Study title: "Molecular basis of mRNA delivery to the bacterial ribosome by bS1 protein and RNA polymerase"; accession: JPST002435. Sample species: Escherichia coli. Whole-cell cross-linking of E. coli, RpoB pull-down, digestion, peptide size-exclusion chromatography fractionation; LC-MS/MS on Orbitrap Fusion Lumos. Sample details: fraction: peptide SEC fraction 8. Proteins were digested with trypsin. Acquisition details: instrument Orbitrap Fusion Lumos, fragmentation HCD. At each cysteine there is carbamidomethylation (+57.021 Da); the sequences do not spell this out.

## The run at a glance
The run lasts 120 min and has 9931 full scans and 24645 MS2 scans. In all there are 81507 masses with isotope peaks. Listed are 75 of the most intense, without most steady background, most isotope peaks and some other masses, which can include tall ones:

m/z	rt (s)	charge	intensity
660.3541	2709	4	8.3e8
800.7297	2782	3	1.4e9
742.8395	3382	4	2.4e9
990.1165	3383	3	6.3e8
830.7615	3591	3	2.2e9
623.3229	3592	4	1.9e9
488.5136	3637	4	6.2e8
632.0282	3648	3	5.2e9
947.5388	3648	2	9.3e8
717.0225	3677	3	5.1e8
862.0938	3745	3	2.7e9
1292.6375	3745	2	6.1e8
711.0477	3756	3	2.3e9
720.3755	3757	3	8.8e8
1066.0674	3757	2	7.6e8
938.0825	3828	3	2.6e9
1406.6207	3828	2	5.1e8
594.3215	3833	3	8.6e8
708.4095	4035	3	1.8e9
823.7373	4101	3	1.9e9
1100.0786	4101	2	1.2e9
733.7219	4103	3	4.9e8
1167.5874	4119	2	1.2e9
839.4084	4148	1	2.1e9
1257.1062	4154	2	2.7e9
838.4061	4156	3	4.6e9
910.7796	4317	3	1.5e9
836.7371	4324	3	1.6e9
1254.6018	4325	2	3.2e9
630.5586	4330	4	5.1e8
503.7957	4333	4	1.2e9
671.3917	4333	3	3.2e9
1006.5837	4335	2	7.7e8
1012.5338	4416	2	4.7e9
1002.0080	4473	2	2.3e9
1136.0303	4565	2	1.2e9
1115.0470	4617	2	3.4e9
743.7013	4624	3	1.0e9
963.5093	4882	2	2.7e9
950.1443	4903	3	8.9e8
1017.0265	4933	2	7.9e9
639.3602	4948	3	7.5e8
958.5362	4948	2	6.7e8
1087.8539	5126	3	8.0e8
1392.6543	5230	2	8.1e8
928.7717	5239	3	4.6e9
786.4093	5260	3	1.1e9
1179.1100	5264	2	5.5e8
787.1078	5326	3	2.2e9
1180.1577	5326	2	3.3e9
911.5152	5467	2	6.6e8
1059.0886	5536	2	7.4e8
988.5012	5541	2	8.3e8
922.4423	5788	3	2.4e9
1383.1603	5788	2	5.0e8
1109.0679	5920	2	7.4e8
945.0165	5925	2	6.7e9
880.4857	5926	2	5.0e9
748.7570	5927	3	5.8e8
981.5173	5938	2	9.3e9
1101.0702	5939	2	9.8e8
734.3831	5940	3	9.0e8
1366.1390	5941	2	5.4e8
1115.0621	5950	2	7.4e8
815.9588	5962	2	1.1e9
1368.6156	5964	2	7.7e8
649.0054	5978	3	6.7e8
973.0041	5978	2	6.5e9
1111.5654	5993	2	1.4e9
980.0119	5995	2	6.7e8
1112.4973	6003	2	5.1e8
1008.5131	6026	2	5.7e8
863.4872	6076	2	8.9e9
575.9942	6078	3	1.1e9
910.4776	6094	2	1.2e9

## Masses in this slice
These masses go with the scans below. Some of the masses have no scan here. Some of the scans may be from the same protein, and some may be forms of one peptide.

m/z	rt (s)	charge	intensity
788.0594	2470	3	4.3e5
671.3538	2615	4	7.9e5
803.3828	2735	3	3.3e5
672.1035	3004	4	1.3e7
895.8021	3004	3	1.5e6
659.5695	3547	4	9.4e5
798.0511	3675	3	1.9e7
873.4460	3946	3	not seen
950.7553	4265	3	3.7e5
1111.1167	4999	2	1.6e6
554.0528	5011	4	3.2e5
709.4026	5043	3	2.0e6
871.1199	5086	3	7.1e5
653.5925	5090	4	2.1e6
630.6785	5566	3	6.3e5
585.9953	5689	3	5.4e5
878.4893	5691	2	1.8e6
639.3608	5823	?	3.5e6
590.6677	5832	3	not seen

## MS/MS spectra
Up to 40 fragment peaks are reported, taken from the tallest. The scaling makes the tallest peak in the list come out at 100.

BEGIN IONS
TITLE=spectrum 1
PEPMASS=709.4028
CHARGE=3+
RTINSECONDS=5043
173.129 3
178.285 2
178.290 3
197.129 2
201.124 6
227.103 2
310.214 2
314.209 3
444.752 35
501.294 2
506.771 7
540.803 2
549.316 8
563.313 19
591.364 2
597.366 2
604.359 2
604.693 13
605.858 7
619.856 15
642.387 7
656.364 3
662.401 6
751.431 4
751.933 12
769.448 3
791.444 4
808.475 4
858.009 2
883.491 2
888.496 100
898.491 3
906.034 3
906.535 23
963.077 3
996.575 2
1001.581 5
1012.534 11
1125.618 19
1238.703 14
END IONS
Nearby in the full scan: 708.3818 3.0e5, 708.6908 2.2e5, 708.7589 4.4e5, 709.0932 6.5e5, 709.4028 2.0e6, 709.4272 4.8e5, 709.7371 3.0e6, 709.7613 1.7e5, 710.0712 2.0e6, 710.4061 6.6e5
Peak annotations:
- 591.364: y5
- 662.401: y6
- 791.444: y7
- 888.496: y8
- 444.752: y8(2+)
- 1001.581: y9
- 501.294: y9(2+)
- 656.364: b6
- 769.448: b7
- 898.491: b8
- 1012.534: b9
- 506.771: b9(2+)
- 1125.618: b10
- 563.313: b10(2+)
- 1238.703: b11
- 619.856: b11(2+)
- 605.858: y11-H2O(2+)
- 751.431: b7-H2O
- 227.103: internal PE
Putative peptide: LEKGEVLENLIPEAFAVVR [0.99]

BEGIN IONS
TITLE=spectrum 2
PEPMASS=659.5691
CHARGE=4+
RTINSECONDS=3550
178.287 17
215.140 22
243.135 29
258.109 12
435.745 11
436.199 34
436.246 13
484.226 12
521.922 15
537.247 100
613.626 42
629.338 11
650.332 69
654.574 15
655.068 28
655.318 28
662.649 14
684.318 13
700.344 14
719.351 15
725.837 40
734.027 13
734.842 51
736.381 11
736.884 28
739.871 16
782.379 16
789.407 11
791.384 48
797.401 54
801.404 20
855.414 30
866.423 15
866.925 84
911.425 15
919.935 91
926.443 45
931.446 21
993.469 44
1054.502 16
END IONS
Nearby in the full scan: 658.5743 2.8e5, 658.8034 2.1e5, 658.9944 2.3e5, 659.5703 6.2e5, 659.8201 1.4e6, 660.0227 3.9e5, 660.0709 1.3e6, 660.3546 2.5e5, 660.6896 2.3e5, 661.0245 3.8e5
Peak annotations:
- 436.199: y3
- 537.247: y4
- 650.332: y5
- 797.401: y6
- 926.443: y7
- 1054.502: y8
- 719.351: b6
- 684.318: b11(2+)
- 734.842: b12(2+)
- 791.384: b13(2+)
- 855.414: b14(2+)
- 919.935: b15(2+)
- 613.626: b15(3+)
- 993.469: b16(2+)
- 662.649: b16(3+)
- 700.344: b17(3+)
- 734.027: b18(3+)
- 725.837: b12-H2O(2+)
- 782.379: b13-H2O(2+)
- 911.425: b15-NH3(2+)
- 655.068: precursor-H2O(4+)
- 655.318: precursor-NH3(4+)
- 215.140: internal TL
- 258.109: internal QE
Putative peptide: QRYEAAKDEEFTLQEFLTTCR [0.90]

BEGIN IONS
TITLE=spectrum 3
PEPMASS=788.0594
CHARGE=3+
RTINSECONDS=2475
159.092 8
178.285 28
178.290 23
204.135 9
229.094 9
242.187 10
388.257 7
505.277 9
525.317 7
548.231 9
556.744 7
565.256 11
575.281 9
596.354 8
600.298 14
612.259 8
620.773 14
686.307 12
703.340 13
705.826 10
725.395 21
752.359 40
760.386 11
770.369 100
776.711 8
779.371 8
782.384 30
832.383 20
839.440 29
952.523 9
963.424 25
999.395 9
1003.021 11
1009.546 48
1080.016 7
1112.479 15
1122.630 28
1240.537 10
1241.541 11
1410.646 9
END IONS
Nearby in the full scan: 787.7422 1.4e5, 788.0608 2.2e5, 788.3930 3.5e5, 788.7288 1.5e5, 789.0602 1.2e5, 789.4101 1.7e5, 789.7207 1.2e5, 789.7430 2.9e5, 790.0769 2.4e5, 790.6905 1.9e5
Peak annotations:
- 204.135: y2
- 388.257: y4
- 525.317: y5
- 596.354: y6
- 725.395: y7
- 839.440: y8
- 952.523: y9
- 1009.546: y10
- 505.277: y10(2+)
- 1122.630: y11
- 1003.021: y18(2+)
- 229.094: b2
- 999.395: b8
- 1112.479: b9
- 556.744: b9(2+)
- 1240.537: b10
- 620.773: b10(2+)
- 1410.646: b12
- 705.826: b12(2+)
- 1080.016: b19(2+)
- 548.231: b9-NH3(2+)
- 612.259: b10-NH3(2+)
- 782.384: precursor-NH3(3+)
- 1241.541: b10+i
Putative peptide: NNEFNHENLQLGINEAHALGK [0.99]

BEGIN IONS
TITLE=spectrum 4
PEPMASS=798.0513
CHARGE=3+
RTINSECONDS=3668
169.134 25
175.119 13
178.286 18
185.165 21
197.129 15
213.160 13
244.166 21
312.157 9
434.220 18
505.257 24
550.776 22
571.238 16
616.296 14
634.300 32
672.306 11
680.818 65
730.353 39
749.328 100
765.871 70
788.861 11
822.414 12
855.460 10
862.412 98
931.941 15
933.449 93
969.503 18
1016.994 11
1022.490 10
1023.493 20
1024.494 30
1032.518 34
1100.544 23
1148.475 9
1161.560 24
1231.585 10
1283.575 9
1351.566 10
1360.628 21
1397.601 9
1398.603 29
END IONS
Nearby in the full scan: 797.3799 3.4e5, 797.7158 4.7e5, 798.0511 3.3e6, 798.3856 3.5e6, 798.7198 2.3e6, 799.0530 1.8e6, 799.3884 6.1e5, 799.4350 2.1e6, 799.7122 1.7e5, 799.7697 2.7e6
Peak annotations:
- 175.119: y1
- 434.220: y3
- 505.257: y4
- 634.300: y5
- 749.328: y6
- 862.412: y7
- 933.449: y8
- 1032.518: y9
- 1161.560: y10
- 213.160: b2
- 855.460: b8
- 969.503: b9
- 1100.544: b10
- 550.776: b10(2+)
- 1231.585: b11
- 616.296: b11(2+)
- 1360.628: b12
- 680.818: b12(2+)
- 730.353: b13(2+)
- 765.871: b14(2+)
- 822.414: b15(2+)
- 672.306: b12-NH3(2+)
- 185.165: a2
Putative peptide: VIEGDKNVNMMEVAIDEACVR [0.99]

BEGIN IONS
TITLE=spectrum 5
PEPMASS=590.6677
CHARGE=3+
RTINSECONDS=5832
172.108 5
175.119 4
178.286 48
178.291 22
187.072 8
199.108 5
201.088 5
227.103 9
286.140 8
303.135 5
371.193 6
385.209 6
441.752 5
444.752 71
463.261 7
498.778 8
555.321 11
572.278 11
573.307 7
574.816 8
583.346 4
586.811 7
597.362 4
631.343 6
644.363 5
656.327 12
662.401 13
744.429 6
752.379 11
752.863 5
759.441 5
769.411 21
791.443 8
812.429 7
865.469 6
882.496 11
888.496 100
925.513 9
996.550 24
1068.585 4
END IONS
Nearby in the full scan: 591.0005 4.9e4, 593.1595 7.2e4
Against scan 1, the neutral mass is about 356.21 Da lighter. The peaks in common include that scan's y6, y7, y8 and y8(2+). Moved by the same mass: that scan's b9 to 656.327 (b6 here), b10 to 769.411 (b7 here), b11 to 882.496 (b8 here).
Peak annotations:
- 175.119: y1
- 662.401: y6
- 791.443: y7
- 888.496: y8
- 444.752: y8(2+)
- 187.072: b2
- 286.140: b3
- 656.327: b6
- 769.411: b7
- 882.496: b8
- 752.379: b7-NH3
- 865.469: b8-NH3
- 199.108: internal PE-CO
- 201.088: internal EA
- 227.103: internal PE
- 371.193: internal LE(+14.02)N
Putative peptide: GEVLE(+14.02)NLIPEAFAVVR [0.80]; GE(+14.02)VLENLIPEAFAVVR [0.05]

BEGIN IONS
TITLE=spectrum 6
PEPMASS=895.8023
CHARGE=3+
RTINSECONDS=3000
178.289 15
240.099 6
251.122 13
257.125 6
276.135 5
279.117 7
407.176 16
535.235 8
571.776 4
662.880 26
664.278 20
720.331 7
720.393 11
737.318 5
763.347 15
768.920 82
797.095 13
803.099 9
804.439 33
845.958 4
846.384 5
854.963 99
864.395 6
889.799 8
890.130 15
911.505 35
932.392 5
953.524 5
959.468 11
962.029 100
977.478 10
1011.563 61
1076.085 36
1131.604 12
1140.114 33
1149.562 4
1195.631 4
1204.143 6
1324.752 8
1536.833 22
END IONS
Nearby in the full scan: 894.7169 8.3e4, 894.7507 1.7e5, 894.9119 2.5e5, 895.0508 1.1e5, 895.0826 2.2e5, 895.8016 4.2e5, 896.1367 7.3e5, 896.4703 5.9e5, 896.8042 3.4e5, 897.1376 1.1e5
Peak annotations:
- 1324.752: y12
- 662.880: y12(2+)
- 720.393: y13(2+)
- 1536.833: y14
- 768.920: y14(2+)
- 804.439: y15(2+)
- 854.963: y16(2+)
- 911.505: y17(2+)
- 962.029: y18(2+)
- 1011.563: y19(2+)
- 1076.085: y20(2+)
- 1140.114: y21(2+)
- 1204.143: y22(2+)
- 803.099: y22(3+)
- 279.117: b2
- 407.176: b3
- 535.235: b4
- 664.278: b5
- 763.347: b6
- 864.395: b7
- 977.478: b8
- 1149.562: b10
- 845.958: y16-H2O(2+)
- 953.524: y18-NH3(2+)
- 1131.604: y21-NH3(2+)
- 1195.631: y22-NH3(2+)
- 846.384: b7-H2O
- 959.468: b8-H2O
- 251.122: a2
- 889.799: precursor-H2O(3+)
- 890.130: precursor-NH3(3+)
- 257.125: internal QQ
- 276.135: internal FQ
Putative peptide: MFQQEVTITAPN(+0.98)GLHTRPAAQFVK [0.90]

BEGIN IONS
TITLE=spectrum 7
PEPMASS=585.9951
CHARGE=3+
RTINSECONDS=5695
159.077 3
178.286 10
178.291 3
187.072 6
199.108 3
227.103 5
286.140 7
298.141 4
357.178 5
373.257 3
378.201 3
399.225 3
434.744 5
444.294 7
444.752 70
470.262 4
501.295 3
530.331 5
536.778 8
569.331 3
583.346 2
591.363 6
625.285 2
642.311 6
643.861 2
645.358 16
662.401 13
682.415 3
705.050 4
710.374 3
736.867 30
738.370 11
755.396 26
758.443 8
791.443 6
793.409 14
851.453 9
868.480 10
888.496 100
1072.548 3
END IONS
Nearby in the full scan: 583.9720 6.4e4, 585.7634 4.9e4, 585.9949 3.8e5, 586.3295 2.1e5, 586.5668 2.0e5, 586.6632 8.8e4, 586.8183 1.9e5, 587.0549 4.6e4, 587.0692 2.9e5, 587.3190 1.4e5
Against scan 1, the neutral mass is about 370.22 Da lighter. The peaks in common include scan 1's y5, y6, y7, y8, y8(2+) and y9(2+). Shifted by that mass: that scan's b6 to 286.140 (b3 here), b7 to 399.225 (b4 here), b9 to 642.311 (b6 here), b10 to 755.396 (b7 here), b11 to 868.480 (b8 here).
Peak annotations:
- 373.257: y3
- 444.294: y4
- 591.363: y5
- 662.401: y6
- 791.443: y7
- 888.496: y8
- 444.752: y8(2+)
- 501.295: y9(2+)
- 187.072: b2
- 286.140: b3
- 399.225: b4
- 642.311: b6
- 755.396: b7
- 868.480: b8
- 625.285: b6-NH3
- 738.370: b7-NH3
- 851.453: b8-NH3
- 159.077: a2
- 199.108: internal PE-CO
- 227.103: internal PE
- 298.141: internal PEA
- 357.178: internal LEN
- 470.262: internal LENL
Putative peptide: GEVLENLIPEAFAVVR [0.99]

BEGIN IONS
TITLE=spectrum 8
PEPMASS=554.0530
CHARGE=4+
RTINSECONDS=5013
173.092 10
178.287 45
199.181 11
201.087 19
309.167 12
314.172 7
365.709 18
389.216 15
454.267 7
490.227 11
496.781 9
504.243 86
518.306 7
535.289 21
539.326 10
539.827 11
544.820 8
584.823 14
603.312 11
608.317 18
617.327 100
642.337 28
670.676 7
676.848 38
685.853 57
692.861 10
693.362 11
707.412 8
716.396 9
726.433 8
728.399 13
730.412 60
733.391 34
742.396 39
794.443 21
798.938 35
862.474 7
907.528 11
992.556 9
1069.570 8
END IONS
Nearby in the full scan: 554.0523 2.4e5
Peak annotations:
- 389.216: y3
- 504.243: y4
- 617.327: y5
- 309.167: y5(2+)
- 730.412: y6
- 365.709: y6(2+)
- 726.433: b6
- 1069.570: b9
- 535.289: b9(2+)
- 584.823: b10(2+)
- 642.337: b11(2+)
- 685.853: b12(2+)
- 742.396: b13(2+)
- 798.938: b14(2+)
- 676.848: b12-H2O(2+)
- 733.391: b13-H2O(2+)
Putative peptide: KLHYALVDEVDSILIDE(+14.02)AR [0.85]

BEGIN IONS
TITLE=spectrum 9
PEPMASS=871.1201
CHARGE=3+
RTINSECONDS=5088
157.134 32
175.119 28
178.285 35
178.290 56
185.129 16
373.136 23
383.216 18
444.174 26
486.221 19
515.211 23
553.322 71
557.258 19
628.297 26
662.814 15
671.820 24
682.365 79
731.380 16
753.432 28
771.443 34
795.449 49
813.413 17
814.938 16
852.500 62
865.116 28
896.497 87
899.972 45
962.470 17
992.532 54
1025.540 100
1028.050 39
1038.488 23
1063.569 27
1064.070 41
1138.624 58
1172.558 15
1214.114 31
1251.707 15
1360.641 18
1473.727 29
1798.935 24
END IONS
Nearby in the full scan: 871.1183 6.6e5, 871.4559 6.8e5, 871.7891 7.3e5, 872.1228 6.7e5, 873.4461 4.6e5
Peak annotations:
- 175.119: y1
- 383.216: y3
- 553.322: y5
- 682.365: y6
- 795.449: y7
- 896.497: y8
- 1025.540: y9
- 1138.624: y10
- 1251.707: y11
- 1798.935: y16
- 899.972: y16(2+)
- 992.532: y18(2+)
- 1028.050: y19(2+)
- 1063.569: y20(2+)
- 1214.114: y23(2+)
- 185.129: b2
- 486.221: b5
- 557.258: b6
- 628.297: b7
- 813.413: b9
- 1172.558: b12
- 1360.641: b14
- 1473.727: b15
- 671.820: b14-H2O(2+)
- 157.134: a2
- 865.116: precursor-H2O(3+)
- 373.136: internal DDAA
- 1064.070: y20(2+)+i
Putative peptide: AIDDAAAGKPFDTSLLETLEGLAHR [0.99]

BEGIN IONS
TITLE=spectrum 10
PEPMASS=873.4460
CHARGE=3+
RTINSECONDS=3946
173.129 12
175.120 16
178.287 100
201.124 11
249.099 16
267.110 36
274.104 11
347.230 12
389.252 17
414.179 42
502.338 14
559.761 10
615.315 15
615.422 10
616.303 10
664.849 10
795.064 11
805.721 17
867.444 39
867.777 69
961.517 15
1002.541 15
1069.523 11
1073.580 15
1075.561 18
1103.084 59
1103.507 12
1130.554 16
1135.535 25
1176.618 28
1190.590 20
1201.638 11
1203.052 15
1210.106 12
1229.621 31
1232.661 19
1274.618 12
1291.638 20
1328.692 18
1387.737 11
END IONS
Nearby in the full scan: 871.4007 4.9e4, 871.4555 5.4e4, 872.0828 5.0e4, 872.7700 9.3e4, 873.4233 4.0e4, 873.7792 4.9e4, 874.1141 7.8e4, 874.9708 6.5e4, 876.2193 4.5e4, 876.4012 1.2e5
Peak annotations:
- 347.230: y3
- 1002.541: y9
- 1073.580: y10
- 1201.638: y11
- 1387.737: y13
- 1103.084: y20(2+)
- 1176.618: y21(2+)
- 267.110: b2
- 414.179: b3
- 559.761: b9(2+)
- 616.303: b10(2+)
- 201.124: y4-NH3(2+)
- 249.099: b2-H2O
- 867.444: precursor-H2O(3+)
- 867.777: precursor-NH3(3+)
Putative peptide: EHFPEMPIHLSVQANAVNWATVK [0.90]
Probably co-isolated: SLSAQYEHTIVVTDNGCEILTLR, 3+, precursor 873.78. Ions: y1 175.120, y3 389.252, y4 502.338, y5 615.422, y8 961.517, y9 1075.561, b10 1130.554, y10 1190.590, b11 1229.621, y11 1291.638, b12 1328.692

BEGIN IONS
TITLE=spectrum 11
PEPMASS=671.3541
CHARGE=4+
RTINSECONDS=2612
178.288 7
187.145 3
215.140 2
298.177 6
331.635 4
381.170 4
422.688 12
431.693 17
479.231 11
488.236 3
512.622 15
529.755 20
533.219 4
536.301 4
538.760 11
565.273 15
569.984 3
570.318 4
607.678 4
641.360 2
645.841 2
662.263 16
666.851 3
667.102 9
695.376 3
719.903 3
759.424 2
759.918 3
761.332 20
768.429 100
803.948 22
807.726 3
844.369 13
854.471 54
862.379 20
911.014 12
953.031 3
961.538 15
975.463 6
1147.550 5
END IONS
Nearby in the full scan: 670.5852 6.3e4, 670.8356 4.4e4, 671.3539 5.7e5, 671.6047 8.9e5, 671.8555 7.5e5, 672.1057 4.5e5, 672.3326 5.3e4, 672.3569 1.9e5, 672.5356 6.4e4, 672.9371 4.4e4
Peak annotations:
- 719.903: y13(2+)
- 768.429: y14(2+)
- 512.622: y14(3+)
- 803.948: y15(2+)
- 536.301: y15(3+)
- 854.471: y16(2+)
- 569.984: y16(3+)
- 911.014: y17(2+)
- 607.678: y17(3+)
- 961.538: y18(2+)
- 641.360: y18(3+)
- 662.263: b5
- 761.332: b6
- 862.379: b7
- 975.463: b8
- 1147.550: b10
- 759.424: y14-H2O(2+)
- 759.918: y14-NH3(2+)
- 953.031: y18-NH3(2+)
- 533.219: b4-H2O
- 844.369: b7-H2O
- 666.851: precursor-H2O(4+)
- 667.102: precursor-NH3(4+)
- 187.145: internal TI-CO
- 215.140: internal TI
- 570.318: y16(3+)+i
Putative peptide: M(+15.99)FQQE(-18.01)VTITAPNGLHTRPAAQFVK [0.35]

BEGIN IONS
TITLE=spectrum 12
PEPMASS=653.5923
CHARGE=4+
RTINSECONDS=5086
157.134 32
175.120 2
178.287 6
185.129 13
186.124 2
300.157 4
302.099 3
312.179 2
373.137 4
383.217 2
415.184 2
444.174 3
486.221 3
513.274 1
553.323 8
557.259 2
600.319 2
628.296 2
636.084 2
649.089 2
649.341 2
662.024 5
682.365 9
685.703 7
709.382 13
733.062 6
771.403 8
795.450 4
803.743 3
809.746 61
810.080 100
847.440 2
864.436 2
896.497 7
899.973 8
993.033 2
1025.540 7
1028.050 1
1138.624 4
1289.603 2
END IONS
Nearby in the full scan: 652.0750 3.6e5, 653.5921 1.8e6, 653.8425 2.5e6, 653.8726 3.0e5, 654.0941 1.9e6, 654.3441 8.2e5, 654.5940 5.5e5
Same neutral mass as scan 9, in a different charge state and at about the same time. Shared peaks include that scan's y5, y6, y7, y8, y9, y10, y16(2+) and y19(2+).
Peak annotations:
- 175.120: y1
- 312.179: y2
- 383.217: y3
- 553.323: y5
- 682.365: y6
- 795.450: y7
- 896.497: y8
- 1025.540: y9
- 513.274: y9(2+)
- 1138.624: y10
- 899.973: y16(2+)
- 600.319: y16(3+)
- 662.024: y18(3+)
- 1028.050: y19(2+)
- 685.703: y19(3+)
- 709.382: y20(3+)
- 733.062: y21(3+)
- 771.403: y22(3+)
- 809.746: y23(3+)
- 847.440: y24(3+)
- 185.129: b2
- 300.157: b3
- 415.184: b4
- 486.221: b5
- 557.259: b6
- 628.296: b7
- 157.134: a2
- 649.089: precursor-H2O(4+)
- 649.341: precursor-NH3(4+)
- 186.124: internal GK
- 302.099: internal DDA
- 373.137: internal DDAA
- 810.080: y23(3+)+i
Putative peptide: AIDDAAAGKPFDTSLLETLEGLAHR [0.99]

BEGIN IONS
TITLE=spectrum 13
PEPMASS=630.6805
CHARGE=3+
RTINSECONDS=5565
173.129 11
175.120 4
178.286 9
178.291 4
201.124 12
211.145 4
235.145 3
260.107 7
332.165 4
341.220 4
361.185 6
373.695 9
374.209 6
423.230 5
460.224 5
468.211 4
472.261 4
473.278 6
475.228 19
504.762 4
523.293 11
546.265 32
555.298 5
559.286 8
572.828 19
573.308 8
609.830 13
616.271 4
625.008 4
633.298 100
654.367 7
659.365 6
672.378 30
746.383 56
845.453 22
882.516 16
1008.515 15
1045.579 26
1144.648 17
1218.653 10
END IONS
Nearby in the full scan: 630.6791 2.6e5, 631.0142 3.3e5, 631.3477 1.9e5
Peak annotations:
- 175.120: y1
- 361.185: y3
- 475.228: y4
- 546.265: y5
- 633.298: y6
- 746.383: y7
- 373.695: y7(2+)
- 845.453: y8
- 423.230: y8(2+)
- 1008.515: y9
- 504.762: y9(2+)
- 1218.653: y11
- 609.830: y11(2+)
- 659.365: y12(2+)
- 201.124: b2
- 332.165: b3
- 460.224: b4
- 573.308: b5
- 672.378: b6
- 882.516: b8
- 1045.579: b9
- 1144.648: b10
- 616.271: y6-NH3
- 555.298: b5-H2O
- 654.367: b6-H2O
- 173.129: a2
- 625.008: precursor-NH3(3+)
- 211.145: internal PI
- 260.107: internal MQ
- 341.220: internal QLV
- 374.209: internal PIY
- 472.261: internal MQLV
- 473.278: internal VPIY
Putative peptide: SLMQLVPIYVLSANGER [0.99]

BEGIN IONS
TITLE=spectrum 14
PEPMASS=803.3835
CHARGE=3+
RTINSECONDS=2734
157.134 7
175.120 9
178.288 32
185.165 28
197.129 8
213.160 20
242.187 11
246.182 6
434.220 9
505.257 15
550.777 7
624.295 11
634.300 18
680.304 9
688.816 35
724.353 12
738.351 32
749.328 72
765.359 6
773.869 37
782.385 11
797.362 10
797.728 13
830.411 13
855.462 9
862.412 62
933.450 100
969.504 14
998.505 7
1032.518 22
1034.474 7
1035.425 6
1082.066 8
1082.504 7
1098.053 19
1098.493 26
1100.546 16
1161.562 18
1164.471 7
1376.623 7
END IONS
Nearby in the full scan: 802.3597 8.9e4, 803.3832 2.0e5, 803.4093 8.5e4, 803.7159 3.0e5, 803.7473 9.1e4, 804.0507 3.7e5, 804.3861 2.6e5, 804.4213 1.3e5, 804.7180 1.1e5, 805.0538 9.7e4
Against scan 4, this peptide measures about 16.00 Da heavier. The peaks in common include that scan's y3, y4, y5, y6, y7, y8, y9 and y10. Moved by the same mass, divided by the ion's charge: scan 4's b11(2+) to 624.295, b12 to 1376.623, b12(2+) to 688.816, b13(2+) to 738.351, b14(2+) to 773.869.
Peak annotations:
- 175.120: y1
- 434.220: y3
- 505.257: y4
- 634.300: y5
- 749.328: y6
- 862.412: y7
- 933.450: y8
- 1032.518: y9
- 1161.562: y10
- 1098.493: y19(2+)
- 213.160: b2
- 855.462: b8
- 969.504: b9
- 1100.546: b10
- 550.777: b10(2+)
- 624.295: b11(2+)
- 1376.623: b12
- 688.816: b12(2+)
- 738.351: b13(2+)
- 773.869: b14(2+)
- 830.411: b15(2+)
- 680.304: b12-NH3(2+)
- 765.359: b14-NH3(2+)
- 185.165: a2
Putative peptide: VIEGDKNVNMM(+15.99)EVAIDEACVR [0.98]

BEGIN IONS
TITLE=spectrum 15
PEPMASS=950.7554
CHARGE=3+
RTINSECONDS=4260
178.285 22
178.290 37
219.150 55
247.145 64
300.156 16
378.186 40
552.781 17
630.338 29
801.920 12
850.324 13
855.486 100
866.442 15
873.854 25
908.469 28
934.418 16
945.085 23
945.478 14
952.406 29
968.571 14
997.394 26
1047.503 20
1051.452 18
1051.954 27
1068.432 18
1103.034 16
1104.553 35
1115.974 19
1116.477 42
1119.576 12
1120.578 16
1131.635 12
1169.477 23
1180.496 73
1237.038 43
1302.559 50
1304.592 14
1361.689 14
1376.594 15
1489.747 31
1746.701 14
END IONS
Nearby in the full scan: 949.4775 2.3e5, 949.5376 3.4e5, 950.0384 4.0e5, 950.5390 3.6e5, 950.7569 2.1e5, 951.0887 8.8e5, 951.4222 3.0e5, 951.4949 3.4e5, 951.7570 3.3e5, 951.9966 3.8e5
Peak annotations:
- 850.324: y7
- 997.394: y8
- 1068.432: y9
- 1169.477: y10
- 1746.701: y15
- 873.854: y15(2+)
- 1051.452: y18(2+)
- 1115.974: y19(2+)
- 1180.496: y20(2+)
- 1237.038: y21(2+)
- 1302.559: y22(2+)
- 247.145: b2
- 378.186: b3
- 1104.553: b9
- 552.781: b9(2+)
- 219.150: a2
- 945.085: precursor-NH3(3+)
- 1051.954: y18(2+)+i
- 1116.477: y19(2+)+i
Putative peptide: VFMIEEAQRPGEYMTAFEDEHGTY [0.90]

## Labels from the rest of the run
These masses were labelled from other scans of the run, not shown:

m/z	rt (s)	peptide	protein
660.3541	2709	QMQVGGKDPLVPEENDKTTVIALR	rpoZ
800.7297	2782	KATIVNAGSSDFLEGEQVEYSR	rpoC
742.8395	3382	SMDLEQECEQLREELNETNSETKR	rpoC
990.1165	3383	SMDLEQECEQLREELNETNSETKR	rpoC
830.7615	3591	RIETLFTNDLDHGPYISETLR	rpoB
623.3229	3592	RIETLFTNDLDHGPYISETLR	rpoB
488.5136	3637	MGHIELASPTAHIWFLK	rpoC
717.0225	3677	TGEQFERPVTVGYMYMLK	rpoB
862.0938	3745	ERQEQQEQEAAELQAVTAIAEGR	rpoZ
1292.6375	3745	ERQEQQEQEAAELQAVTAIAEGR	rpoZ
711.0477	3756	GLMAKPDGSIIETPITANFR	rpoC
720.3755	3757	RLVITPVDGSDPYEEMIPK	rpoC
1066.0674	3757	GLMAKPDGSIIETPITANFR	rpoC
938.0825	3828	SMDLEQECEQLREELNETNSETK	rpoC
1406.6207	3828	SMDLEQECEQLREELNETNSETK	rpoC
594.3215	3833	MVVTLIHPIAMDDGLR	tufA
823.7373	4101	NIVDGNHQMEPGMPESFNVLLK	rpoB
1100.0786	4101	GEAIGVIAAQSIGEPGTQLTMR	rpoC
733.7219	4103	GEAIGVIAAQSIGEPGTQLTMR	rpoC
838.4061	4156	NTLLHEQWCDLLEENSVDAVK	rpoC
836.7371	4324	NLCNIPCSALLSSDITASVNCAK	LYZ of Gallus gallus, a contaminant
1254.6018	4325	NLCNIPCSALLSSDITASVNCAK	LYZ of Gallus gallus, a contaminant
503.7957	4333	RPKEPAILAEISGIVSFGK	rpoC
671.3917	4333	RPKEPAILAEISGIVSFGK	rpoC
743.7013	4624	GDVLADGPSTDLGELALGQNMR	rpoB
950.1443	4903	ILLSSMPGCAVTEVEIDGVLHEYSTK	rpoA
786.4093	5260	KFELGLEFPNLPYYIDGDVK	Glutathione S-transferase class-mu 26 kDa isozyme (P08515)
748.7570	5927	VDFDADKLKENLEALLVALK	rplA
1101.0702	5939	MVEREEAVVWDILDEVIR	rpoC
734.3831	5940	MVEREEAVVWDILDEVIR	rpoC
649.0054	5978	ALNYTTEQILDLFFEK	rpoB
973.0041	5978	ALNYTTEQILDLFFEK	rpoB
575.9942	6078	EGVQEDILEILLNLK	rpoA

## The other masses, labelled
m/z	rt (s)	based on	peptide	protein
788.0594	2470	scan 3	NNEFNHENLQLGINEAHALGK	trhP
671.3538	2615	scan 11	M(+15.99)FQQE(-18.01)VTITAPNGLHTRPAAQFVK (only a guess)	ptsH, if the peptide is right
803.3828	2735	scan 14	VIEGDKNVNMM(+15.99)EVAIDEACVR	phoU
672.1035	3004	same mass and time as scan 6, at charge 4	MFQQEVTITAPN(+0.98)GLHTRPAAQFVK	ptsH
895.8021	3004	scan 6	MFQQEVTITAPN(+0.98)GLHTRPAAQFVK	ptsH
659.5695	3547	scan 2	QRYEAAKDEEFTLQEFLTTCR	yeaG
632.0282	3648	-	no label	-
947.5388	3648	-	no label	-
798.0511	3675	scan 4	VIEGDKNVNMMEVAIDEACVR	phoU
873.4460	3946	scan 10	EHFPEMPIHLSVQANAVNWATVK	trhP
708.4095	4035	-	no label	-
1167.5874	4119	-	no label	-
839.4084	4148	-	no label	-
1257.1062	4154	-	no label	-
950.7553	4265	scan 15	VFMIEEAQRPGEYMTAFEDEHGTY	trhP
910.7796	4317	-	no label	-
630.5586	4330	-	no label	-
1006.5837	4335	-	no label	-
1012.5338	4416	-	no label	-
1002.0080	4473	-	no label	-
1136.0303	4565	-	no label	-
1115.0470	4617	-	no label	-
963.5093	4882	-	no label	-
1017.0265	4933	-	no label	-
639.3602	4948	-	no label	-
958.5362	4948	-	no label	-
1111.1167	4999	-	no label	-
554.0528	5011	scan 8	KLHYALVDEVDSILIDE(+14.02)AR	secA
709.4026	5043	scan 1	LEKGEVLENLIPEAFAVVR	secA
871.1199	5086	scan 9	AIDDAAAGKPFDTSLLETLEGLAHR	trhP
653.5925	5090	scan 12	AIDDAAAGKPFDTSLLETLEGLAHR	trhP
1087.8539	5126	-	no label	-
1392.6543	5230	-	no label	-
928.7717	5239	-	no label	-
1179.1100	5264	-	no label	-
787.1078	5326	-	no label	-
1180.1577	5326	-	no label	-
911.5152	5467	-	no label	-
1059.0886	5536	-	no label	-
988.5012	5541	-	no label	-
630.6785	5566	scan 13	SLMQLVPIYVLSANGER	yeaG
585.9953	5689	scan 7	GEVLENLIPEAFAVVR	secA
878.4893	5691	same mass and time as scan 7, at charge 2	GEVLENLIPEAFAVVR	secA
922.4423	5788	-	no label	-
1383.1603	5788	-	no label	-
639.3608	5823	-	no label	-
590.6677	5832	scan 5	GEVLE(+14.02)NLIPEAFAVVR (site uncertain)	secA
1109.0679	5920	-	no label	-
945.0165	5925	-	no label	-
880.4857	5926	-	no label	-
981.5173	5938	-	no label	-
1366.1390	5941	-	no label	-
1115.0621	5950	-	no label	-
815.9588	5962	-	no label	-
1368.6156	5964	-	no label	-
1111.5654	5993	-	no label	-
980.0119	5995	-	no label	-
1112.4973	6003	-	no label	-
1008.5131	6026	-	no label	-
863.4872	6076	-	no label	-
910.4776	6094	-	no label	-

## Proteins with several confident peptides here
- Scans 1, 5, 7 and 8: 3 peptides of Protein translocase subunit SecA (secA, P10408). These scans cover residues 54-72 and 202-220 of its 901 residues.
- Scans 2 and 13: 2 peptides of Serine/threonine kinase YeaG (yeaG, P0ACY5). These scans cover residues 9-29 and 125-141 of its 644 residues.
- Scans 3, 9, 10, 12 and 15: 4 peptides of tRNA hydroxylation protein P (trhP, P76403). These scans cover residues 40-60, 106-128, 239-262 and 308-332 of its 453 residues.